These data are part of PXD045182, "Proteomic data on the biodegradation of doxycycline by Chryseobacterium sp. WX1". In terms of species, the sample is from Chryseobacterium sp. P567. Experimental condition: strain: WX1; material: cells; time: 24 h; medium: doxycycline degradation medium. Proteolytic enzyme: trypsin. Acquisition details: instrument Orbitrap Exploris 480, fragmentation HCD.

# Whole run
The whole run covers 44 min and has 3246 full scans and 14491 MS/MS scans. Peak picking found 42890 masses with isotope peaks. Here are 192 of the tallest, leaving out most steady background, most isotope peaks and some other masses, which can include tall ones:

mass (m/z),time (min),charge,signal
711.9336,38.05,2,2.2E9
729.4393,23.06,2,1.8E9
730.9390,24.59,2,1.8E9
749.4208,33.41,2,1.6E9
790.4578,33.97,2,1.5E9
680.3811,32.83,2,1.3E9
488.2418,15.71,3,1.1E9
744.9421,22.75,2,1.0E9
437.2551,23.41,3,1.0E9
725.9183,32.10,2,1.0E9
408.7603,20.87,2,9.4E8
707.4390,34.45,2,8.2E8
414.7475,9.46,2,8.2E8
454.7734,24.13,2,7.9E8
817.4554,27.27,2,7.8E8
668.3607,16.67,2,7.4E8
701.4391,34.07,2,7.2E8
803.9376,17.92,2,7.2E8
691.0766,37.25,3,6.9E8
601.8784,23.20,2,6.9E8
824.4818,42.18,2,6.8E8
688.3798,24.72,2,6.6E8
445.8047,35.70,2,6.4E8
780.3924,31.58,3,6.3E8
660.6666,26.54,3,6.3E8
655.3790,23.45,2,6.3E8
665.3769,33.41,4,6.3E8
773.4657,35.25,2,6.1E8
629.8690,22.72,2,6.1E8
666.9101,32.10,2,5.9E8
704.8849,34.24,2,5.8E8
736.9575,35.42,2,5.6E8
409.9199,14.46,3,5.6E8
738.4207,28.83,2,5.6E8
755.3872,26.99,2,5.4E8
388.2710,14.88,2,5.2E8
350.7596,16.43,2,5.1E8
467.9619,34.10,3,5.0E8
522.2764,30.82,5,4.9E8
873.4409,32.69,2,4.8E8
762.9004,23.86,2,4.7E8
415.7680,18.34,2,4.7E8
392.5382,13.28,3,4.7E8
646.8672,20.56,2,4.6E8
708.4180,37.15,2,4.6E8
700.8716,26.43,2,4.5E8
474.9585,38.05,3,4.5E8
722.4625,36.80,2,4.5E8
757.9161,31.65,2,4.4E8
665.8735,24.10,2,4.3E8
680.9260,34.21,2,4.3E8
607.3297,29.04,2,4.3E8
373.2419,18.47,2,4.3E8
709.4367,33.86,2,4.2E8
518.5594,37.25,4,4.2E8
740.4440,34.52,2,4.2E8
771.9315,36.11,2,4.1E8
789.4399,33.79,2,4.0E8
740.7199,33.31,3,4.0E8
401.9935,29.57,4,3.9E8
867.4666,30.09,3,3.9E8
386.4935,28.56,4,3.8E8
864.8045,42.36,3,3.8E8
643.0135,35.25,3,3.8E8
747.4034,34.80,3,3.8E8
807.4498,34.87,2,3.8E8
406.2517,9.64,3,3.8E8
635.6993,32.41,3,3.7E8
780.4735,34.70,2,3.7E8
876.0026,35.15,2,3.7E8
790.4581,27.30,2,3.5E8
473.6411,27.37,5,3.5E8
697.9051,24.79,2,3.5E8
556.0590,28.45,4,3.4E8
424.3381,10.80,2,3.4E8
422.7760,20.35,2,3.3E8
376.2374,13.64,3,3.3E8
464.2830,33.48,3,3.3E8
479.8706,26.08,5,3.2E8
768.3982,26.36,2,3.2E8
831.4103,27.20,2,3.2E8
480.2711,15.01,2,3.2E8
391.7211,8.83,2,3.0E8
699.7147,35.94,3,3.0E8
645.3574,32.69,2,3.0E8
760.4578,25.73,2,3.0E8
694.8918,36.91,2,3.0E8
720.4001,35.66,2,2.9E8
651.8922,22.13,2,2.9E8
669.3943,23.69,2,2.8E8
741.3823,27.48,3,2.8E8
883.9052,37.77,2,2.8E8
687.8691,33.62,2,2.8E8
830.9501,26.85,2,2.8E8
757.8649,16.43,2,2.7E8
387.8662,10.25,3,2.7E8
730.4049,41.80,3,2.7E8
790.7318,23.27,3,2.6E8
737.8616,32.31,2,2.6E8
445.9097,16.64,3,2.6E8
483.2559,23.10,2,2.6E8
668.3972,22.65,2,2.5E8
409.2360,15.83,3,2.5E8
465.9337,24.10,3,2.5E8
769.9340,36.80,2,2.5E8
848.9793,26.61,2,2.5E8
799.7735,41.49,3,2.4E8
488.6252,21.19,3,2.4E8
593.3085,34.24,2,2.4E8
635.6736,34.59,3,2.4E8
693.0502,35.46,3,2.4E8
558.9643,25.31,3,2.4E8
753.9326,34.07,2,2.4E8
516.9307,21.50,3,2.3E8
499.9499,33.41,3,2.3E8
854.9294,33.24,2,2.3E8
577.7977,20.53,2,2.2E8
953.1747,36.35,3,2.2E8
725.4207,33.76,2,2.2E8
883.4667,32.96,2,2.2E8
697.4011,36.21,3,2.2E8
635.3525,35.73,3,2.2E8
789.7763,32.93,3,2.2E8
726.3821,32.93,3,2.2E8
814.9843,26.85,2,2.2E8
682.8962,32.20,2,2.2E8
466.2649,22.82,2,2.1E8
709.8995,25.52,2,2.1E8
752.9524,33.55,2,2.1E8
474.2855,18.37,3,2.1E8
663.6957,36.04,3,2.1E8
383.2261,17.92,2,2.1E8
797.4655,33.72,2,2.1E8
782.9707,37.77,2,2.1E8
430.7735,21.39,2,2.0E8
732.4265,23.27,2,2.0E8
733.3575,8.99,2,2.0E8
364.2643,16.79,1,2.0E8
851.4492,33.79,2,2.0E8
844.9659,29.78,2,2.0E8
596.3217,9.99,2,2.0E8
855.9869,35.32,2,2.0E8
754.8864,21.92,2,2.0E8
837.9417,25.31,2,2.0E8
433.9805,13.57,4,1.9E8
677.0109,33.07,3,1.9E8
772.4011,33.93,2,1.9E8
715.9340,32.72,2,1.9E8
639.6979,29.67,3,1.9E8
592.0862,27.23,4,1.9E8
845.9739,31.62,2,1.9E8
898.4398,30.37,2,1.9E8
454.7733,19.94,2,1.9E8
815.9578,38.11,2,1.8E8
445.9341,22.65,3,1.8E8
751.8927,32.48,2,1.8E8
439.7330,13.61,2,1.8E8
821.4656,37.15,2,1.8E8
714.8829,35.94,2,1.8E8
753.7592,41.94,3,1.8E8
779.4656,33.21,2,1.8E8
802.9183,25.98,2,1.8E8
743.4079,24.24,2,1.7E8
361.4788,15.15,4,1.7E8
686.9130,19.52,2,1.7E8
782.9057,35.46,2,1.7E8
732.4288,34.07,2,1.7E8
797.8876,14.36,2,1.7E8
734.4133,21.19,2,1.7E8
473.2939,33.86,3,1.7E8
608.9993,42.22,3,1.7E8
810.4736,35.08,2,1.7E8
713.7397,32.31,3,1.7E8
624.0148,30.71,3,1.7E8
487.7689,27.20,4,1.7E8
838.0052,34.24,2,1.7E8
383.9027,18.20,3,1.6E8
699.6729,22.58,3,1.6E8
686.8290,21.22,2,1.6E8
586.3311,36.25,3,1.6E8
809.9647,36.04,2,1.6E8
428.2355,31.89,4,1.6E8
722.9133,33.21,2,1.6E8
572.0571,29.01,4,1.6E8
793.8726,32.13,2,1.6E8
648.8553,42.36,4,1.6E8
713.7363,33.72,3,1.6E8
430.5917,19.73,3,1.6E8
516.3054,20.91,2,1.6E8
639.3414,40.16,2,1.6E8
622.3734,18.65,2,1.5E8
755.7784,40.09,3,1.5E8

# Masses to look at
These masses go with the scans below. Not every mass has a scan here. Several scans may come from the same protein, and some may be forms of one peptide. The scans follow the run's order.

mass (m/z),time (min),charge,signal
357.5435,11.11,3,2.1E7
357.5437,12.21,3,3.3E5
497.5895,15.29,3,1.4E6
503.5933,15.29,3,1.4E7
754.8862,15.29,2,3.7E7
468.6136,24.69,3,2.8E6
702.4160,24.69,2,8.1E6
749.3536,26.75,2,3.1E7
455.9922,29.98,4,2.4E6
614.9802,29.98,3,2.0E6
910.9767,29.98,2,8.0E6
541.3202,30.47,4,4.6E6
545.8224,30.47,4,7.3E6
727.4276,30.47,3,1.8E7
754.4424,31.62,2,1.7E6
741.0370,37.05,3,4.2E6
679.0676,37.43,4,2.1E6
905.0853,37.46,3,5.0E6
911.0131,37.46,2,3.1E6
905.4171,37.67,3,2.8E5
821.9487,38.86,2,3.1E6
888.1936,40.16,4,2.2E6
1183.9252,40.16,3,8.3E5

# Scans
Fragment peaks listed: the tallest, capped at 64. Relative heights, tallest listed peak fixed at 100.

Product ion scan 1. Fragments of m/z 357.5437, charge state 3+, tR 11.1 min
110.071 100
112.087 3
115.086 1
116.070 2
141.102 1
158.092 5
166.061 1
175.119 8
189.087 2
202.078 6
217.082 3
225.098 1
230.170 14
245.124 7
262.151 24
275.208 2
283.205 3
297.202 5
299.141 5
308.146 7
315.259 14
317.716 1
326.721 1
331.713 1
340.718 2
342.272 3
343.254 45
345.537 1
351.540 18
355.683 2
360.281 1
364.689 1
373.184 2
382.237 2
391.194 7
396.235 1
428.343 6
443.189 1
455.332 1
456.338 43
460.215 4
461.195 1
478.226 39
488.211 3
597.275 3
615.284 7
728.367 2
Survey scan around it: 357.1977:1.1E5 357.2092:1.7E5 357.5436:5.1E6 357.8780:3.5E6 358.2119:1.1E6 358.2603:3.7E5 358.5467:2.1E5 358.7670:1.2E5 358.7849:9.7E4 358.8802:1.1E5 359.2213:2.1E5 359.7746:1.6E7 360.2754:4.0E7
Best match: [TMT6plex]-IIHSESR
Estimated probability: 99%
From: Sigma-54-dependent Fis family transcriptional regulator (EU348_13635, A0A411DP93, Chryseobacterium indologenes)
Peak labels:
110.071 100 H immonium
112.087 3 R-NH3 immonium
115.086 1 none
116.070 2 none
141.102 1 none
158.092 5 y1-NH3
166.061 1 none
175.119 8 y1
189.087 2 internal SE-CO
202.078 6 none
217.082 3 internal SE
225.098 1 internal HS
230.170 14 cleaved tag
245.124 7 y2-NH3
262.151 24 y2
275.208 2 none
283.205 3 none
297.202 5 b3++
299.141 5 y5-H2O++
308.146 7 y5++
315.259 14 a1
317.716 1 none
326.721 1 none
331.713 1 b4-H2O++
340.718 2 b4++
342.272 3 none
343.254 45 b1
345.537 1 none
351.540 18 parent-H2O+++
355.683 2 y6-H2O++
360.281 1 none
364.689 1 y6++
373.184 2 y3-H2O
382.237 2 none
391.194 7 y3
396.235 1 b5-H2O++
428.343 6 a2
443.189 1 none
455.332 1 none
456.338 43 b2
460.215 4 y4-H2O
461.195 1 y4-NH3
478.226 39 y4
488.211 3 none
597.275 3 y5-H2O
615.284 7 y5
728.367 2 y6

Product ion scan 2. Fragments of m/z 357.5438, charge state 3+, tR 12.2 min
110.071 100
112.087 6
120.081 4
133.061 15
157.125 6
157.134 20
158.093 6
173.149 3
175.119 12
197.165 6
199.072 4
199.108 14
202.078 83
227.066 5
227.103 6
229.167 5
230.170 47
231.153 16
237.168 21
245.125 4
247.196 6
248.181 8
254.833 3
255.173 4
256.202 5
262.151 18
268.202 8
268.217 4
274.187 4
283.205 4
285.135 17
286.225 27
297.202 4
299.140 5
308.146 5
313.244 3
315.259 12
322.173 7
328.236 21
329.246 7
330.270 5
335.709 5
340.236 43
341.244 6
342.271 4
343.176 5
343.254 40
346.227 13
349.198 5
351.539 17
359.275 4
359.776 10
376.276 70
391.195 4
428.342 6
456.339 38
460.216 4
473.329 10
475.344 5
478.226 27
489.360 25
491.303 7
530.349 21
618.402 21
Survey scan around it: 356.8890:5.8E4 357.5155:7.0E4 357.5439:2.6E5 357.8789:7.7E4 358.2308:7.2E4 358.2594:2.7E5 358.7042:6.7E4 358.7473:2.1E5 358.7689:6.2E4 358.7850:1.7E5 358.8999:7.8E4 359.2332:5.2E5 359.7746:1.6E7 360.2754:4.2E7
Same precursor as scan 1. Recurring here: scan 1's b1, b2, b3++, y1, y2, y3, y4 and y5++.
Best match: [TMT6plex]-IIHSESR
Estimated probability: 99%
From: Sigma-54-dependent Fis family transcriptional regulator (EU348_13635, A0A411DP93, Chryseobacterium indologenes)
Peak labels:
110.071 100 H immonium
112.087 6 R-NH3 immonium
120.081 4 none
133.061 15 none
157.125 6 none
157.134 20 none
158.093 6 y1-NH3
173.149 3 none
175.119 12 y1
197.165 6 none
199.072 4 none
199.108 14 none
202.078 83 none
227.066 5 none
227.103 6 none
229.167 5 none
230.170 47 cleaved tag
231.153 16 none
237.168 21 none
245.125 4 y2-NH3
247.196 6 none
248.181 8 none
254.833 3 none
255.173 4 none
256.202 5 none
262.151 18 y2
268.202 8 none
268.217 4 none
274.187 4 none
283.205 4 none
285.135 17 none
286.225 27 none
297.202 4 b3++
299.140 5 y5-H2O++
308.146 5 y5++
313.244 3 none
315.259 12 a1
322.173 7 none
328.236 21 none
329.246 7 none
330.270 5 none
335.709 5 none
340.236 43 none
341.244 6 none
342.271 4 none
343.176 5 none
343.254 40 b1
346.227 13 none
349.198 5 none
351.539 17 parent-H2O+++
359.275 4 none
359.776 10 none
376.276 70 none
391.195 4 y3
428.342 6 a2
456.339 38 b2
460.216 4 y4-H2O
473.329 10 none
475.344 5 none
478.226 27 y4
489.360 25 none
491.303 7 none
530.349 21 none
618.402 21 none

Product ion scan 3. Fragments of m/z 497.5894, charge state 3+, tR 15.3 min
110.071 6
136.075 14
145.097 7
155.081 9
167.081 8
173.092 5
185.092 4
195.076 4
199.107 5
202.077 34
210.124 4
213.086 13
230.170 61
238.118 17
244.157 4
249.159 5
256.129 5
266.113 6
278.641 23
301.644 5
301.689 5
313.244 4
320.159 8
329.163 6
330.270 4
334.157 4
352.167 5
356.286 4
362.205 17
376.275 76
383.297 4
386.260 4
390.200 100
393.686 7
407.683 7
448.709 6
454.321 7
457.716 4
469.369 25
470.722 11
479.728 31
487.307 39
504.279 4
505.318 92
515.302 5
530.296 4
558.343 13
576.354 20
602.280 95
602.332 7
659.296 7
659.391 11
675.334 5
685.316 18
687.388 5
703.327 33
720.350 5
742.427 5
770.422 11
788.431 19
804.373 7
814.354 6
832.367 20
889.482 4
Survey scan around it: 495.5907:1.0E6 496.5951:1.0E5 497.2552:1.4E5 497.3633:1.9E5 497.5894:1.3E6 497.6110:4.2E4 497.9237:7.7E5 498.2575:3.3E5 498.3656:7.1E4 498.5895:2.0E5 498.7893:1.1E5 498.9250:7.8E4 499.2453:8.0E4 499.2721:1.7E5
Best match: no confident match

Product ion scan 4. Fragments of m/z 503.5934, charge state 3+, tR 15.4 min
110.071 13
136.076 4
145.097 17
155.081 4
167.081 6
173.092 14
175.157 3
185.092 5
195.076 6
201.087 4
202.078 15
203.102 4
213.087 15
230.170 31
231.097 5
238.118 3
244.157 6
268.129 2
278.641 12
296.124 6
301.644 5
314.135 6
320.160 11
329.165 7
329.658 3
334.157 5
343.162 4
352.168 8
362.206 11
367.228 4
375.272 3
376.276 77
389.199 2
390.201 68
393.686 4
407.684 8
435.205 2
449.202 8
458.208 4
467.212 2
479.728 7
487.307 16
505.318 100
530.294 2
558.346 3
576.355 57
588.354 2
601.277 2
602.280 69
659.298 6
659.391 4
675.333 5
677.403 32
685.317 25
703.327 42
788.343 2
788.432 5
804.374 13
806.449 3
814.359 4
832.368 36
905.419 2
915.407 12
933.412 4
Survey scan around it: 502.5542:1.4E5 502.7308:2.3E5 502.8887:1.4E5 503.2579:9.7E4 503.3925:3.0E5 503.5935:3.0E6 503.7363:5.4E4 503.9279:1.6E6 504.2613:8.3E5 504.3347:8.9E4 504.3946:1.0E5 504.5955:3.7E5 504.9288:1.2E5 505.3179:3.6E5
Best match: [TMT6plex]-C[Carbamidomethyl]PDTETAEK[TMT6plex]
Estimated probability: 99%
From: Chorismate synthase (aroC, A0A411DKH2, Chryseobacterium indologenes)
Peak labels:
110.071 13 none
136.076 4 none
145.097 17 internal TA-CO
155.081 4 internal TA-H2O
167.081 6 none
173.092 14 internal TA
175.157 3 none
185.092 5 internal PD-CO
195.076 6 none
201.087 4 internal AE
202.078 15 none
203.102 4 internal TE-CO
213.087 15 internal PD
230.170 31 cleaved tag
231.097 5 internal TE
238.118 3 none
244.157 6 y2-H2O++
268.129 2 none
278.641 12 none
296.124 6 internal PDT-H2O
301.644 5 none
314.135 6 internal PDT
320.160 11 none
329.165 7 none
329.658 3 none
334.157 5 none
343.162 4 none
352.168 8 none
362.206 11 a1
367.228 4 none
375.272 3 none
376.276 77 y1
389.199 2 none
390.201 68 b1
393.686 4 none
407.684 8 none
435.205 2 none
449.202 8 none
458.208 4 none
467.212 2 none
479.728 7 none
487.307 16 y2-H2O
505.318 100 y2
530.294 2 none
558.346 3 y3-H2O
576.355 57 y3
588.354 2 none
601.277 2 none
602.280 69 b3
659.298 6 none
659.391 4 y4-H2O
675.333 5 a4
677.403 32 y4
685.317 25 b4-H2O
703.327 42 b4
788.343 2 none
788.432 5 y5-H2O
804.374 13 a5
806.449 3 y5
814.359 4 b5-H2O
832.368 36 b5
905.419 2 a6
915.407 12 b6-H2O
933.412 4 b6

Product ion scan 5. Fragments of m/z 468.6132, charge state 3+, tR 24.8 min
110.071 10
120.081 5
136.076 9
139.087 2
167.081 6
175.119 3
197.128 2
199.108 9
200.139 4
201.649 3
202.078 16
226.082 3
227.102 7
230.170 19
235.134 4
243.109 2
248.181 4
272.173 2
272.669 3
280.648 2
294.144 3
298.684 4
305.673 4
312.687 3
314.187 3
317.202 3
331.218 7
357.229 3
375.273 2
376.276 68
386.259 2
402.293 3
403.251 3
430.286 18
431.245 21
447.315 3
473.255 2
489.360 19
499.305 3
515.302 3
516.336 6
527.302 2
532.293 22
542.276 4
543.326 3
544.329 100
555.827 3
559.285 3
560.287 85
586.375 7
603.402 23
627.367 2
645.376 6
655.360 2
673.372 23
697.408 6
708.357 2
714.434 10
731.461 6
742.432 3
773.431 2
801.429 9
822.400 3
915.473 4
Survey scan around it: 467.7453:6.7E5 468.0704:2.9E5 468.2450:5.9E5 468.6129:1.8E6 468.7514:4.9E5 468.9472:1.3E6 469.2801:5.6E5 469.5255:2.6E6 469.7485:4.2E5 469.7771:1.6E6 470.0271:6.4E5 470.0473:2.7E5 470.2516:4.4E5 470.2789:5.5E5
Best match: [TMT6plex]-SNELQNIK[TMT6plex]
Estimated probability: 99%
From: Sigma-54-dependent Fis family transcriptional regulator (EU348_13635, A0A411DP93, Chryseobacterium indologenes)
Peak labels:
110.071 10 none
120.081 5 none
136.076 9 none
139.087 2 none
167.081 6 none
175.119 3 none
197.128 2 none
199.108 9 none
200.139 4 none
201.649 3 none
202.078 16 none
226.082 3 none
227.102 7 none
230.170 19 cleaved tag
235.134 4 none
243.109 2 internal QN
248.181 4 none
272.173 2 none
272.669 3 none
280.648 2 none
294.144 3 none
298.684 4 none
305.673 4 none
312.687 3 none
314.187 3 none
317.202 3 b1
331.218 7 none
357.229 3 none
375.273 2 none
376.276 68 y1
386.259 2 none
402.293 3 none
403.251 3 a2
430.286 18 none
431.245 21 b2
447.315 3 none
473.255 2 none
489.360 19 y2
499.305 3 none
515.302 3 none
516.336 6 none
527.302 2 none
532.293 22 a3
542.276 4 b3-H2O
543.326 3 none
544.329 100 none
555.827 3 none
559.285 3 none
560.287 85 b3
586.375 7 y3-NH3
603.402 23 y3
627.367 2 none
645.376 6 a4
655.360 2 b4-H2O
673.372 23 b4
697.408 6 none
708.357 2 none
714.434 10 y4-NH3
731.461 6 y4
742.432 3 none
773.431 2 a5
801.429 9 b5
822.400 3 none
915.473 4 b6

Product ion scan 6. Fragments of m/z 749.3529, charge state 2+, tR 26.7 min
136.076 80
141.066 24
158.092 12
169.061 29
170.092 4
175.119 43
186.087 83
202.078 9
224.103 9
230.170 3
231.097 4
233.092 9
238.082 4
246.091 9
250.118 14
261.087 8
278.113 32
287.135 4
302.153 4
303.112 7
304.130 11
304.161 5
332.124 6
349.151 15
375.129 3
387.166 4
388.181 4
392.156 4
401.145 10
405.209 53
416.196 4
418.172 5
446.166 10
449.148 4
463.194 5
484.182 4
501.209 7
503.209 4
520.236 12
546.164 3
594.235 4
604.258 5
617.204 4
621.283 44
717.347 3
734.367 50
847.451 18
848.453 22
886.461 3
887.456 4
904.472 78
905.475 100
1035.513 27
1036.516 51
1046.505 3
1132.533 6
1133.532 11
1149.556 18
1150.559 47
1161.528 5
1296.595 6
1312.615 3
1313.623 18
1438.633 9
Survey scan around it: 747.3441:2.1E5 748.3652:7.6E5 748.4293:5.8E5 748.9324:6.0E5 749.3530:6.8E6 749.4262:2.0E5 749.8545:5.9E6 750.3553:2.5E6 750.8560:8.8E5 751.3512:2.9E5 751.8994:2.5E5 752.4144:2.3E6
Best match: ANYNMGLITDTER
Estimated probability: 99%
From: DNA-directed RNA polymerase subunit beta' (rpoC, A0A411DI51, Chryseobacterium indologenes)
Peak labels:
136.076 80 Y immonium
141.066 24 none
158.092 12 a2
169.061 29 b2-NH3
170.092 4 none
175.119 43 y1
186.087 83 b2
202.078 9 none
224.103 9 none
230.170 3 none
231.097 4 internal TE
233.092 9 none
238.082 4 none
246.091 9 internal NM
250.118 14 internal NY-CO
261.087 8 none
278.113 32 internal NY
287.135 4 y2-NH3
302.153 4 internal MGL
303.112 7 internal NMG
304.130 11 none
304.161 5 y2
332.124 6 b3-NH3
349.151 15 b3
375.129 3 none
387.166 4 none
388.181 4 y3-NH3
392.156 4 internal NYN
401.145 10 none
405.209 53 y3
416.196 4 internal NMGL
418.172 5 none
446.166 10 b4-NH3
449.148 4 none
463.194 5 b4
484.182 4 none
501.209 7 none
503.209 4 y4-NH3
520.236 12 y4
546.164 3 none
594.235 4 b5
604.258 5 y5-NH3
617.204 4 none
621.283 44 y5
717.347 3 y6-NH3
734.367 50 y6
847.451 18 y7
848.453 22 none
886.461 3 y8-H2O
887.456 4 none
904.472 78 y8
905.475 100 none
1035.513 27 y9
1036.516 51 none
1046.505 3 none
1132.533 6 y10-NH3
1133.532 11 none
1149.556 18 y10
1150.559 47 none
1161.528 5 none
1296.595 6 none
1312.615 3 y11
1313.623 18 none
1438.633 9 none

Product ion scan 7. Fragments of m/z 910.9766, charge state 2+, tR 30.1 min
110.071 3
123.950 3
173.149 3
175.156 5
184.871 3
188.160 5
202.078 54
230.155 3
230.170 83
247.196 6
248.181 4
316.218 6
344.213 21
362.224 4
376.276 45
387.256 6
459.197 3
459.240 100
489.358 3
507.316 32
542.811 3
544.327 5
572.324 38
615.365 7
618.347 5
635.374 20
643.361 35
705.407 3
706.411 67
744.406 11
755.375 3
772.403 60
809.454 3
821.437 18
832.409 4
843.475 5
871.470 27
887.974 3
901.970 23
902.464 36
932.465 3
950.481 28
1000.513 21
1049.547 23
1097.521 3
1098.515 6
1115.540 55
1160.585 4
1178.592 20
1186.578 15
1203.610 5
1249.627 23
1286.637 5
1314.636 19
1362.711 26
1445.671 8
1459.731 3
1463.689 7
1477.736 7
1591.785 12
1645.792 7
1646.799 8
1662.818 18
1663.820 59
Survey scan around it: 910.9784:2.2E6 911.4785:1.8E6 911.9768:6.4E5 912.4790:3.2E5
Best match: [TMT6plex]-NDLAEVEDAQMK[TMT6plex]
Estimated probability: 99%
From: GatB/YqeY domain-containing protein (EU348_19545, A0A411DSA0, Chryseobacterium indologenes)
Peak labels:
110.071 3 none
123.950 3 none
173.149 3 none
175.156 5 none
184.871 3 none
188.160 5 none
202.078 54 none
230.155 3 none
230.170 83 cleaved tag
247.196 6 none
248.181 4 none
316.218 6 a1
344.213 21 b1
362.224 4 none
376.276 45 y1
387.256 6 none
459.197 3 none
459.240 100 b2
489.358 3 none
507.316 32 y2
542.811 3 none
544.327 5 a3
572.324 38 b3
615.365 7 a4
618.347 5 y3-NH3
635.374 20 y3
643.361 35 b4
705.407 3 none
706.411 67 y4
744.406 11 a5
755.375 3 b5-NH3
772.403 60 b5
809.454 3 none
821.437 18 y5
832.409 4 none
843.475 5 a6
871.470 27 b6
887.974 3 none
901.970 23 parent-H2O++
902.464 36 parent-NH3++
932.465 3 y6-H2O
950.481 28 y6
1000.513 21 b7
1049.547 23 y7
1097.521 3 b8-H2O
1098.515 6 b8-NH3
1115.540 55 b8
1160.585 4 y8-H2O
1178.592 20 y8
1186.578 15 b9
1203.610 5 none
1249.627 23 y9
1286.637 5 a10
1314.636 19 b10
1362.711 26 y10
1445.671 8 b11
1459.731 3 y11-H2O
1463.689 7 none
1477.736 7 y11
1591.785 12 none
1645.792 7 none
1646.799 8 none
1662.818 18 none
1663.820 59 none

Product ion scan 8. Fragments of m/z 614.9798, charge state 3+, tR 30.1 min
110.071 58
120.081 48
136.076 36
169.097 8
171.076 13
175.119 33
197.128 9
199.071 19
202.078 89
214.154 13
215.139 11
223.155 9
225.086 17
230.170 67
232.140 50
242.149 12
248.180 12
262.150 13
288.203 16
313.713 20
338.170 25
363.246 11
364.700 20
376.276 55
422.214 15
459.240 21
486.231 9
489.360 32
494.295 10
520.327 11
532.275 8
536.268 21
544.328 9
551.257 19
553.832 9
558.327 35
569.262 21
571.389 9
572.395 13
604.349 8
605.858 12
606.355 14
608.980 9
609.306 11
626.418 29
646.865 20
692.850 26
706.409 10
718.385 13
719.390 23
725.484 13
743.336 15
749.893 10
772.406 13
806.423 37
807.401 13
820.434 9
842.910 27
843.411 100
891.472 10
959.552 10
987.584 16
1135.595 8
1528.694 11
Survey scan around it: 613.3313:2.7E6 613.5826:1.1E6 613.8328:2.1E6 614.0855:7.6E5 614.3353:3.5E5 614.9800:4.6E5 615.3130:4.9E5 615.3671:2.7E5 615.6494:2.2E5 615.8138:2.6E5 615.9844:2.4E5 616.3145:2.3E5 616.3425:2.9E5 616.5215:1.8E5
Best match: not identified

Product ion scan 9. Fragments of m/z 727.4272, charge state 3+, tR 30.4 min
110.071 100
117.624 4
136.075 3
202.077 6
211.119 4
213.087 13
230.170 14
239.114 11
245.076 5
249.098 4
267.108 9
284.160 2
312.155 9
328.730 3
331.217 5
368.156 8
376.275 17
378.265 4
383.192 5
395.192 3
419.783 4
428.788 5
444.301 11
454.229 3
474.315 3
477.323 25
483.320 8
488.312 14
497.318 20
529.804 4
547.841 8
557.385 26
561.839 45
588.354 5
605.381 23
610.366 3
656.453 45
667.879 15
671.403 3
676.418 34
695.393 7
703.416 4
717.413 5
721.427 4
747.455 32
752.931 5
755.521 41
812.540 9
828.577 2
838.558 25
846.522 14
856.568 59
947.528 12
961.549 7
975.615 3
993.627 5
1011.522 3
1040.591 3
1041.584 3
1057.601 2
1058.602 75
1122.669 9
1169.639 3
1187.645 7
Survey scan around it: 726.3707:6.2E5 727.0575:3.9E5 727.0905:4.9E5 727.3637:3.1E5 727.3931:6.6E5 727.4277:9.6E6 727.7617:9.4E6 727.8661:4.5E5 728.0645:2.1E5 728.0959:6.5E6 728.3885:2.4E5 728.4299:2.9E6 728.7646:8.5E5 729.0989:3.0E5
Best match: [TMT6plex]-TIIVVTHEPDVAAQTK[TMT6plex]
Estimated probability: 99%
From: ABC transporter ATP-binding protein (EG352_10480, A0A1Z3W3U4, Chryseobacterium indologenes)
Peak labels:
110.071 100 H immonium
117.624 4 none
136.075 3 none
202.077 6 none
211.119 4 internal TH-CO
213.087 13 internal PD
230.170 14 cleaved tag
239.114 11 internal TH
245.076 5 none
249.098 4 internal HE-H2O
267.108 9 internal HE
284.160 2 none
312.155 9 internal PDV
328.730 3 none
331.217 5 b1
368.156 8 internal THE
376.275 17 y1
378.265 4 none
383.192 5 internal PDVA
395.192 3 none
419.783 4 none
428.788 5 none
444.301 11 b2
454.229 3 internal PDVAA
474.315 3 none
477.323 25 y2
483.320 8 none
488.312 14 b7-H2O++
497.318 20 b7++
529.804 4 y8++
547.841 8 none
557.385 26 b3
561.839 45 b8++
588.354 5 y3-NH3
605.381 23 y3
610.366 3 b9++
656.453 45 b4
667.879 15 b10++
671.403 3 none
676.418 34 y4
695.393 7 none
703.416 4 none
717.413 5 b11++
721.427 4 parent-H2O+++
747.455 32 y5
752.931 5 b12++
755.521 41 b5
812.540 9 none
828.577 2 a6
838.558 25 b6-H2O
846.522 14 y6
856.568 59 b6
947.528 12 none
961.549 7 y7
975.615 3 b7-H2O
993.627 5 b7
1011.522 3 none
1040.591 3 y8-H2O
1041.584 3 y8-NH3
1057.601 2 none
1058.602 75 y8
1122.669 9 b8
1169.639 3 y9-H2O
1187.645 7 y9

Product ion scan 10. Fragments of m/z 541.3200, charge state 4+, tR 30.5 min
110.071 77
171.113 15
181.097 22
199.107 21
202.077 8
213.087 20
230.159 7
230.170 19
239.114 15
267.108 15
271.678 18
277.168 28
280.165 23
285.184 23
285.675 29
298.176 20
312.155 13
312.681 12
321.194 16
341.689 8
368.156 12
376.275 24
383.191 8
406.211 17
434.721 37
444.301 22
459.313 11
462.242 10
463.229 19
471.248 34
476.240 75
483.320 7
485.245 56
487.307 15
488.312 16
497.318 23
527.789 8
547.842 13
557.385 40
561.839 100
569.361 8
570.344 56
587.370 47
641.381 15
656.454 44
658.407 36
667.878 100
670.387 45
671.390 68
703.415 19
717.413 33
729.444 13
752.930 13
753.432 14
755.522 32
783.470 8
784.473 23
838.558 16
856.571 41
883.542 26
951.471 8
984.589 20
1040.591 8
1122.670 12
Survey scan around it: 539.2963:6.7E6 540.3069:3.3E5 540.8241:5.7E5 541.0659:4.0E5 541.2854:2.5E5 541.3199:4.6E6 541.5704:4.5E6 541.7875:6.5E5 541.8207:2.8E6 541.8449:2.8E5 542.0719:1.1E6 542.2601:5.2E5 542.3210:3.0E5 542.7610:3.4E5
Relative to scan 9, this peptide measures about 18.01 Da lighter. Shared peaks include that scan's b6, b7++, b8, b8++, b10++, b11++, b12++ and y1. Moved by the same mass: scan 9's y2 to 459.31, y3 to 587.37, y4 to 658.41, y5 to 729.44, y8 to 1040.59.
Best match: [TMT6plex]-TIIVVTHEPDVAAQT[Dehydrated]K[TMT6plex]
Estimated probability: 90%
From: ABC transporter ATP-binding protein (EG352_10480, A0A1Z3W3U4, Chryseobacterium indologenes)
Peak labels:
110.071 77 H immonium
171.113 15 internal VA
181.097 22 none
199.107 21 none
202.077 8 none
213.087 20 internal PD
230.159 7 y2++
230.170 19 cleaved tag
239.114 15 internal TH
267.108 15 internal HE
271.678 18 none
277.168 28 none
280.165 23 none
285.184 23 y3-H2O++
285.675 29 y3-NH3++
298.176 20 none
312.155 13 internal PDV
312.681 12 none
321.194 16 y4-NH3++
341.689 8 none
368.156 12 internal THE
376.275 24 y1
383.191 8 internal PDVA
406.211 17 none
434.721 37 none
444.301 22 b2
459.313 11 y2
462.242 10 none
463.229 19 none
471.248 34 none
476.240 75 none
483.320 7 none
485.245 56 none
487.307 15 none
488.312 16 b7-H2O++
497.318 23 b7++
527.789 8 none
547.842 13 none
557.385 40 b3
561.839 100 b8++
569.361 8 y3-H2O
570.344 56 y3-NH3
587.370 47 y3
641.381 15 y4-NH3
656.454 44 b4
658.407 36 y4
667.878 100 b10++
670.387 45 none
671.390 68 none
703.415 19 none
717.413 33 b11++
729.444 13 y5
752.930 13 b12++
753.432 14 b12++ 13C
755.522 32 b5
783.470 8 none
784.473 23 none
838.558 16 b6-H2O
856.571 41 b6
883.542 26 none
951.471 8 none
984.589 20 none
1040.591 8 y8
1122.670 12 b8

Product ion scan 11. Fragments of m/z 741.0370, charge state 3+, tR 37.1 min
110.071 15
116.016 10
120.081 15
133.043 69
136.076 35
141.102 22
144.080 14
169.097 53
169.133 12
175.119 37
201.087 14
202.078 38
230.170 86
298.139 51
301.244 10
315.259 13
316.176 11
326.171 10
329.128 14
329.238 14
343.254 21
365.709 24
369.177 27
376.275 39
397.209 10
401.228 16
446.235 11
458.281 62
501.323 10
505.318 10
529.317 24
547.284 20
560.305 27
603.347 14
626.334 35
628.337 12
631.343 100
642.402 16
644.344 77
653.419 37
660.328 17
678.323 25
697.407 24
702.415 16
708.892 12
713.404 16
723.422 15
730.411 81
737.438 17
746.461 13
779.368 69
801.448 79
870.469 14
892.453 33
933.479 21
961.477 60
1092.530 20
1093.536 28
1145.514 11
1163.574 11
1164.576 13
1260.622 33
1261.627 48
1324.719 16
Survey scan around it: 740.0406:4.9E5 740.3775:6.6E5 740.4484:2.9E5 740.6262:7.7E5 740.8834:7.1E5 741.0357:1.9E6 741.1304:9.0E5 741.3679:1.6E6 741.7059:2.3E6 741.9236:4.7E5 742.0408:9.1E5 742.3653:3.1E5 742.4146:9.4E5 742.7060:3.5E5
Best match: [TMT6plex]-GLC[Carbamidomethyl]AVAC[Carbamidomethyl]PAEAITMTAAER
Estimated probability: 98%
From: NADH-quinone oxidoreductase subunit I (nuoI, A0A1Z3W833, Chryseobacterium indologenes)
Peak labels:
110.071 15 none
116.016 10 none
120.081 15 none
133.043 69 C(cam) immonium
136.076 35 none
141.102 22 none
144.080 14 none
169.097 53 none
169.133 12 none
175.119 37 y1
201.087 14 none
202.078 38 none
230.170 86 cleaved tag
298.139 51 internal PAE
301.244 10 none
315.259 13 none
316.176 11 none
326.171 10 none
329.128 14 internal AC[Carbamidomethyl]P
329.238 14 none
343.254 21 none
365.709 24 none
369.177 27 internal PAEA
376.275 39 none
397.209 10 none
401.228 16 none
446.235 11 y4
458.281 62 none
501.323 10 none
505.318 10 none
529.317 24 none
547.284 20 y5
560.305 27 b3
603.347 14 a4
626.334 35 none
628.337 12 none
631.343 100 b4
642.402 16 none
644.344 77 none
653.419 37 none
660.328 17 none
678.323 25 y6
697.407 24 none
702.415 16 a5
708.892 12 none
713.404 16 none
723.422 15 none
730.411 81 b5
737.438 17 none
746.461 13 none
779.368 69 y7
801.448 79 b6
870.469 14 none
892.453 33 y8
933.479 21 a7
961.477 60 b7
1092.530 20 y10
1093.536 28 none
1145.514 11 none
1163.574 11 y11
1164.576 13 y11 13C
1260.622 33 y12
1261.627 48 y12 13C
1324.719 16 none

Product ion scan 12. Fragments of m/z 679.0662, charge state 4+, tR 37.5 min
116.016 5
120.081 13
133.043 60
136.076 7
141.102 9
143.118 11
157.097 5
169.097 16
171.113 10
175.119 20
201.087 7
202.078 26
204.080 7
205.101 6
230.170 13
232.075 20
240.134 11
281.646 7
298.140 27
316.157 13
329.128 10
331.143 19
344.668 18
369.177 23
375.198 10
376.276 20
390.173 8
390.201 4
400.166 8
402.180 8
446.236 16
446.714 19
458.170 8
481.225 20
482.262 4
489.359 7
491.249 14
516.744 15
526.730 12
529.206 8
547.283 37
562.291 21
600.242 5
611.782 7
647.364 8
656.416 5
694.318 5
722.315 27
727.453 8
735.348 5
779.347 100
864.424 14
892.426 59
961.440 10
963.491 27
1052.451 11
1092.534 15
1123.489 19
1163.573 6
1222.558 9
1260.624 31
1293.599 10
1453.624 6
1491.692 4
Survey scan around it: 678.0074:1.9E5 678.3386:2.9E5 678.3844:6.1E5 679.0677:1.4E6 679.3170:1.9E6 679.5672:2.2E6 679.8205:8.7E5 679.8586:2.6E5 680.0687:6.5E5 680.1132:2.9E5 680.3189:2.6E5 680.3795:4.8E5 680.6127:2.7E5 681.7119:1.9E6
Compared with scan 11, this peptide measures about 492.15 Da heavier. Shared peaks include scan 11's y1, y4, y5, y10, y11 and y12. Shifted by that mass: scan 11's b3 to 1052.45 (b7 here), b4 to 1123.49 (b8 here), b5 to 1222.56 (b9 here), b6 to 1293.60 (b10 here), b7 to 1453.62 (b11 here).
Best match: [TMT6plex]-C[Carbamidomethyl]TAC[Carbamidomethyl]GLC[Carbamidomethyl]AVAC[Carbamidomethyl]PAEAITMTAAER
Estimated probability: 99%
From: NADH-quinone oxidoreductase subunit I (nuoI, A0A1Z3W833, Chryseobacterium indologenes)
Peak labels:
116.016 5 none
120.081 13 none
133.043 60 C(cam) immonium
136.076 7 none
141.102 9 internal PA-CO
143.118 11 internal GL-CO
157.097 5 none
169.097 16 internal PA
171.113 10 internal GL
175.119 20 y1
201.087 7 internal AE
202.078 26 none
204.080 7 internal AC[Carbamidomethyl]-CO
205.101 6 none
230.170 13 cleaved tag
232.075 20 internal AC[Carbamidomethyl]
240.134 11 none
281.646 7 none
298.140 27 internal PAE
316.157 13 none
329.128 10 internal AC[Carbamidomethyl]P
331.143 19 internal C[Carbamidomethyl]GL
344.668 18 none
369.177 23 internal PAEA
375.198 10 y3
376.276 20 none
390.173 8 none
390.201 4 b1
400.166 8 internal AC[Carbamidomethyl]PA
402.180 8 internal AC[Carbamidomethyl]GL
446.236 16 y4
446.714 19 none
458.170 8 internal C[Carbamidomethyl]PAE
481.225 20 none
482.262 4 internal PAEAI
489.359 7 none
491.249 14 b2
516.744 15 none
526.730 12 none
529.206 8 none
547.283 37 y5
562.291 21 b3
600.242 5 none
611.782 7 none
647.364 8 none
656.416 5 none
694.318 5 a4
722.315 27 b4
727.453 8 none
735.348 5 none
779.347 100 none
864.424 14 a6
892.426 59 b6
961.440 10 none
963.491 27 y9
1052.451 11 b7
1092.534 15 y10
1123.489 19 b8
1163.573 6 y11
1222.558 9 b9
1260.624 31 y12
1293.599 10 b10
1453.624 6 b11
1491.692 4 y14

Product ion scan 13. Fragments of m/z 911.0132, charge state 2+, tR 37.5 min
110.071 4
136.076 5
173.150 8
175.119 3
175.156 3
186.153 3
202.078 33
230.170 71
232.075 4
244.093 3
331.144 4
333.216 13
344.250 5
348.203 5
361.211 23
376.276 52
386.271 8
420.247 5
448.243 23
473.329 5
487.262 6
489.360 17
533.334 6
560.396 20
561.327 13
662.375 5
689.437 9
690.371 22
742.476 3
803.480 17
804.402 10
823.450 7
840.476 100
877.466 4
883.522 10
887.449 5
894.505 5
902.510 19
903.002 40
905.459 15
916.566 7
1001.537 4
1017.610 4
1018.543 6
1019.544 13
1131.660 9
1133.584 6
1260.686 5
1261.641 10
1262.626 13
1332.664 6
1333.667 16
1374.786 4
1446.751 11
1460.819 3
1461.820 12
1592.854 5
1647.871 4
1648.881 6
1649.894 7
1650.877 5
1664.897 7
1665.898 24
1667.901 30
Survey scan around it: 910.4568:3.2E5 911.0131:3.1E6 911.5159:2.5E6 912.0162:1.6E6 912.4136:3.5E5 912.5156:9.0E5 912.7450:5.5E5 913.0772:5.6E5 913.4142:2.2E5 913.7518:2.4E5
Best match: [TMT6plex]-MSLENTINEAIK[TMT6plex]
Estimated probability: 99%
From: GatB/YqeY domain-containing protein (EU348_19545, A0A411DSA0, Chryseobacterium indologenes)
Peak labels:
110.071 4 none
136.076 5 none
173.150 8 none
175.119 3 none
175.156 3 none
186.153 3 none
202.078 33 none
230.170 71 cleaved tag
232.075 4 none
244.093 3 none
331.144 4 none
333.216 13 a1
344.250 5 none
348.203 5 none
361.211 23 b1
376.276 52 y1
386.271 8 none
420.247 5 a2
448.243 23 b2
473.329 5 none
487.262 6 none
489.360 17 y2
533.334 6 a3
560.396 20 y3
561.327 13 b3
662.375 5 a4
689.437 9 y4
690.371 22 b4
742.476 3 none
803.480 17 y5
804.402 10 none
823.450 7 none
840.476 100 none
877.466 4 a6
883.522 10 none
887.449 5 b6-H2O
894.505 5 none
902.510 19 none
903.002 40 none
905.459 15 b6
916.566 7 y6
1001.537 4 none
1017.610 4 y7
1018.543 6 b7
1019.544 13 none
1131.660 9 y8
1133.584 6 none
1260.686 5 none
1261.641 10 b9
1262.626 13 none
1332.664 6 b10
1333.667 16 none
1374.786 4 none
1446.751 11 none
1460.819 3 y11
1461.820 12 none
1592.854 5 none
1647.871 4 none
1648.881 6 none
1649.894 7 none
1650.877 5 none
1664.897 7 none
1665.898 24 none
1667.901 30 none

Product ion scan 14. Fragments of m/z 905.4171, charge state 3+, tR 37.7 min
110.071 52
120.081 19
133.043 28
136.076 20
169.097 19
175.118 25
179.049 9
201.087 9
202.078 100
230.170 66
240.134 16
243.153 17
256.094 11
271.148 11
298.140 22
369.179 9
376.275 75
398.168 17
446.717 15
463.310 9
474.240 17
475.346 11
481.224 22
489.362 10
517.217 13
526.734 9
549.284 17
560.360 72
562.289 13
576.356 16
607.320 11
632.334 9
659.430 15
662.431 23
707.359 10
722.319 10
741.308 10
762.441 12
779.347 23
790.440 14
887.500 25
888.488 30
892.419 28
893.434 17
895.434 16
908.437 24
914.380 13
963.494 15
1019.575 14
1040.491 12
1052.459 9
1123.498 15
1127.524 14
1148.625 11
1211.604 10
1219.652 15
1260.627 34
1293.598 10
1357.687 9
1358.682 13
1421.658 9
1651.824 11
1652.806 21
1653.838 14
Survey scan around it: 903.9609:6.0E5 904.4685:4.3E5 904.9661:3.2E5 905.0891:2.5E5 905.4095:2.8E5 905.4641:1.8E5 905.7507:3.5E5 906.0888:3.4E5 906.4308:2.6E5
Best match: [TMT6plex]-C[Carbamidomethyl]TAC[Carbamidomethyl]GLC[Carbamidomethyl]AVAC[Carbamidomethyl]PAEAITMTAAER selected as M+1
Estimated probability: 90%
From: NADH-quinone oxidoreductase subunit I (nuoI, A0A1Z3W833, Chryseobacterium indologenes)
Peak labels:
110.071 52 none
120.081 19 none
133.043 28 C(cam) immonium
136.076 20 none
169.097 19 none
175.118 25 y1
179.049 9 none
201.087 9 none
202.078 100 none
230.170 66 cleaved tag
240.134 16 none
243.153 17 none
256.094 11 none
271.148 11 none
298.140 22 none
369.179 9 none
376.275 75 none
398.168 17 none
446.717 15 none
463.310 9 none
474.240 17 none
475.346 11 none
481.224 22 none
489.362 10 none
517.217 13 none
526.734 9 none
549.284 17 none
560.360 72 none
562.289 13 b3
576.356 16 none
607.320 11 none
632.334 9 none
659.430 15 none
662.431 23 none
707.359 10 none
722.319 10 b4
741.308 10 none
762.441 12 none
779.347 23 b5
790.440 14 none
887.500 25 none
888.488 30 none
892.419 28 b6
893.434 17 none
895.434 16 none
908.437 24 none
914.380 13 none
963.494 15 y9
1019.575 14 none
1040.491 12 none
1052.459 9 b7
1123.498 15 b8
1127.524 14 none
1148.625 11 none
1211.604 10 none
1219.652 15 none
1260.627 34 y12
1293.598 10 b10
1357.687 9 none
1358.682 13 none
1421.658 9 none
1651.824 11 none
1652.806 21 none
1653.838 14 none

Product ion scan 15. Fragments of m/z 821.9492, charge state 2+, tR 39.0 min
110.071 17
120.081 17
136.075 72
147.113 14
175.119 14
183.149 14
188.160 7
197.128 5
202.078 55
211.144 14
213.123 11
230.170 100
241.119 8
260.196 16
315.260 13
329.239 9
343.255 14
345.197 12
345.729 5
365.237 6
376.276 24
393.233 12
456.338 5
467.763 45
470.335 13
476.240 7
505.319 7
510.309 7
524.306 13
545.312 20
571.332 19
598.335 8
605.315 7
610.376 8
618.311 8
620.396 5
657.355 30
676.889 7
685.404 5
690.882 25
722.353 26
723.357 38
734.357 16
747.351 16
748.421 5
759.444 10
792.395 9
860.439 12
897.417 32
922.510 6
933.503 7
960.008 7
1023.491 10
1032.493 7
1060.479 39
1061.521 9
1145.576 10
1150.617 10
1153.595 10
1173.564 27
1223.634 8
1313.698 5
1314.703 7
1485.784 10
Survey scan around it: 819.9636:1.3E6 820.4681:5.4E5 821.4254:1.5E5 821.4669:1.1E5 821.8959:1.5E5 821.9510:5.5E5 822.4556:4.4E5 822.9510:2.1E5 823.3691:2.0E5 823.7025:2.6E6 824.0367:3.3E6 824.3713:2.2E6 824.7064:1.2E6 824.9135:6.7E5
Best match: [TMT6plex]-DMAAELYK[TMT6plex]PF
Estimated probability: 80%
Also possible: another sequence or form (confidence 20%)
From: DNA-directed RNA polymerase subunit beta' (rpoC, A0A411DI51, Chryseobacterium indologenes), if the peptide is right
Peak labels:
110.071 17 none
120.081 17 F immonium
136.075 72 Y immonium
147.113 14 none
175.119 14 none
183.149 14 none
188.160 7 none
197.128 5 none
202.078 55 none
211.144 14 none
213.123 11 none
230.170 100 cleaved tag
241.119 8 none
260.196 16 none
315.260 13 none
329.239 9 none
343.255 14 none
345.197 12 b1
345.729 5 none
365.237 6 none
376.276 24 none
393.233 12 none
456.338 5 none
467.763 45 none
470.335 13 none
476.240 7 b2
505.319 7 none
510.309 7 none
524.306 13 none
545.312 20 none
571.332 19 none
598.335 8 none
605.315 7 none
610.376 8 none
618.311 8 b4
620.396 5 y3
657.355 30 none
676.889 7 none
685.404 5 none
690.882 25 b8++
722.353 26 none
723.357 38 none
734.357 16 none
747.351 16 b5
748.421 5 none
759.444 10 none
792.395 9 none
860.439 12 b6
897.417 32 none
922.510 6 none
933.503 7 none
960.008 7 none
1023.491 10 b7
1032.493 7 none
1060.479 39 none
1061.521 9 none
1145.576 10 none
1150.617 10 none
1153.595 10 none
1173.564 27 none
1223.634 8 none
1313.698 5 none
1314.703 7 none
1485.784 10 none

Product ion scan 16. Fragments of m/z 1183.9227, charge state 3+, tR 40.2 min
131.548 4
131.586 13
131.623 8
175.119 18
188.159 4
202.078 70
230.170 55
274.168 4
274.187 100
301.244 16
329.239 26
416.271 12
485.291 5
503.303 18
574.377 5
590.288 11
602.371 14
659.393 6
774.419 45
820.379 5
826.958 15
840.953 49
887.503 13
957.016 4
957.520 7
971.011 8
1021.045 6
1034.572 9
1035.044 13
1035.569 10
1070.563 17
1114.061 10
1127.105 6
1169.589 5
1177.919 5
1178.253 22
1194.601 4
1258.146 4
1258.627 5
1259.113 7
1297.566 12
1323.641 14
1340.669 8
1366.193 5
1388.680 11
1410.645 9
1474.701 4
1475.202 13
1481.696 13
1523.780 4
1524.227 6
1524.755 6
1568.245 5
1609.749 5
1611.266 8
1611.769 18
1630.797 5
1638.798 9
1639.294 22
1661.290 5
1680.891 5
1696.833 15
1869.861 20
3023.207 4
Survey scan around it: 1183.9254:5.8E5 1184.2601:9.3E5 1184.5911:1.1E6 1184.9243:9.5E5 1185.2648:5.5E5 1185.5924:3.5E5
Best match: [TMT6plex]-VSSVGDIFC[Carbamidomethyl]EK[TMT6plex]PYQALDFSQTESNDVR
Estimated probability: 99%
From: Chorismate synthase (aroC, A0A411DKH2, Chryseobacterium indologenes)
Peak labels:
131.548 4 none
131.586 13 none
131.623 8 none
175.119 18 y1
188.159 4 none
202.078 70 none
230.170 55 cleaved tag
274.168 4 none
274.187 100 y2
301.244 16 a1
329.239 26 b1
416.271 12 b2
485.291 5 b3-H2O
503.303 18 b3
574.377 5 a4
590.288 11 y5
602.371 14 b4
659.393 6 b5
774.419 45 b6
820.379 5 y7
826.958 15 none
840.953 49 b11++
887.503 13 b7
957.016 4 none
957.520 7 none
971.011 8 b13++
1021.045 6 none
1034.572 9 b8
1035.044 13 b14++
1035.569 10 b8 13C
1070.563 17 b15++
1114.061 10 y17++
1127.105 6 b16++
1169.589 5 y18-H2O++
1177.919 5 parent-H2O+++
1178.253 22 parent-NH3+++
1194.601 4 b9
1258.146 4 b18++
1258.627 5 none
1259.113 7 none
1297.566 12 y11
1323.641 14 b10
1340.669 8 none
1366.193 5 none
1388.680 11 y21++
1410.645 9 y12
1474.701 4 y23++
1475.202 13 y23++ 13C
1481.696 13 y13
1523.780 4 none
1524.227 6 none
1524.755 6 none
1568.245 5 none
1609.749 5 y14
1611.266 8 y26++
1611.769 18 y26++ 13C
1630.797 5 none
1638.798 9 b25++
1639.294 22 b25++ 13C
1661.290 5 none
1680.891 5 b11
1696.833 15 none
1869.861 20 y16
3023.207 4 none

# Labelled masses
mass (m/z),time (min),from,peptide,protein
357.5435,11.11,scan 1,[TMT6plex]-IIHSESR,Sigma-54-dependent Fis family transcriptional regulator (A0A411DP93)
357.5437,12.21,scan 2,[TMT6plex]-IIHSESR,Sigma-54-dependent Fis family transcriptional regulator (A0A411DP93)
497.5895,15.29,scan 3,unknown,-
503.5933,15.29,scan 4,[TMT6plex]-C[Carbamidomethyl]PDTETAEK[TMT6plex],aroC
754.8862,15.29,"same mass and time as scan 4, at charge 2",[TMT6plex]-C[Carbamidomethyl]PDTETAEK[TMT6plex],aroC
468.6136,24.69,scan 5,[TMT6plex]-SNELQNIK[TMT6plex],Sigma-54-dependent Fis family transcriptional regulator (A0A411DP93)
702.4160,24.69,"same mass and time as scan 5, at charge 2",[TMT6plex]-SNELQNIK[TMT6plex],Sigma-54-dependent Fis family transcriptional regulator (A0A411DP93)
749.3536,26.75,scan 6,ANYNMGLITDTER,rpoC
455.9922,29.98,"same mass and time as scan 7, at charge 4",[TMT6plex]-NDLAEVEDAQMK[TMT6plex],GatB/YqeY domain-containing protein (A0A411DSA0)
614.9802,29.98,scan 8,unknown,-
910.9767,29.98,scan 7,[TMT6plex]-NDLAEVEDAQMK[TMT6plex],GatB/YqeY domain-containing protein (A0A411DSA0)
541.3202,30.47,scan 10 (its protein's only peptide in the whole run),[TMT6plex]-TIIVVTHEPDVAAQT[Dehydrated]K[TMT6plex],ABC transporter ATP-binding protein (A0A1Z3W3U4) (rests on one peptide)
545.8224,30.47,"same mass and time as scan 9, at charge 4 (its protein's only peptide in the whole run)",[TMT6plex]-TIIVVTHEPDVAAQTK[TMT6plex],ABC transporter ATP-binding protein (A0A1Z3W3U4) (rests on one peptide)
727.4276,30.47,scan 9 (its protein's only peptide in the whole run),[TMT6plex]-TIIVVTHEPDVAAQTK[TMT6plex],ABC transporter ATP-binding protein (A0A1Z3W3U4) (rests on one peptide)
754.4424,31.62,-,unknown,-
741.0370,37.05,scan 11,[TMT6plex]-GLC[Carbamidomethyl]AVAC[Carbamidomethyl]PAEAITMTAAER,nuoI
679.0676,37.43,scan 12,[TMT6plex]-C[Carbamidomethyl]TAC[Carbamidomethyl]GLC[Carbamidomethyl]AVAC[Carbamidomethyl]PAEAITMTAAER,nuoI
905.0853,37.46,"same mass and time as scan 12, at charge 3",[TMT6plex]-C[Carbamidomethyl]TAC[Carbamidomethyl]GLC[Carbamidomethyl]AVAC[Carbamidomethyl]PAEAITMTAAER,nuoI
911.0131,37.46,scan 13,[TMT6plex]-MSLENTINEAIK[TMT6plex],GatB/YqeY domain-containing protein (A0A411DSA0)
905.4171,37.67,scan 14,[TMT6plex]-C[Carbamidomethyl]TAC[Carbamidomethyl]GLC[Carbamidomethyl]AVAC[Carbamidomethyl]PAEAITMTAAER selected as M+1,nuoI
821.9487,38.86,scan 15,[TMT6plex]-DMAAELYK[TMT6plex]PF (uncertain),"rpoC, if the peptide is right"
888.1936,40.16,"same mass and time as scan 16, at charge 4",[TMT6plex]-VSSVGDIFC[Carbamidomethyl]EK[TMT6plex]PYQALDFSQTESNDVR,aroC
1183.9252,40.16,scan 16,[TMT6plex]-VSSVGDIFC[Carbamidomethyl]EK[TMT6plex]PYQALDFSQTESNDVR,aroC

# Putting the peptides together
- Scans 1, 2 and 5: 2 peptides of Sigma-54-dependent Fis family transcriptional regulator (EU348_13635, A0A411DP93, Chryseobacterium indologenes). These scans cover residues 2-9 and 54-60 of its 429 residues.
- Scans 4 and 16: 2 peptides of Chorismate synthase (aroC, A0A411DKH2, Chryseobacterium indologenes). These scans cover residues 153-188 of its 356 residues.
- Scans 7 and 13: 2 peptides of GatB/YqeY domain-containing protein (EU348_19545, A0A411DSA0, Chryseobacterium indologenes). These scans cover residues 1-12 and 74-85 of its 148 residues.
- Scans 11, 12 and 14: 2 peptides of NADH-quinone oxidoreductase subunit I (nuoI, A0A1Z3W833, Chryseobacterium indologenes). These scans cover residues 78-100 of its 185 residues.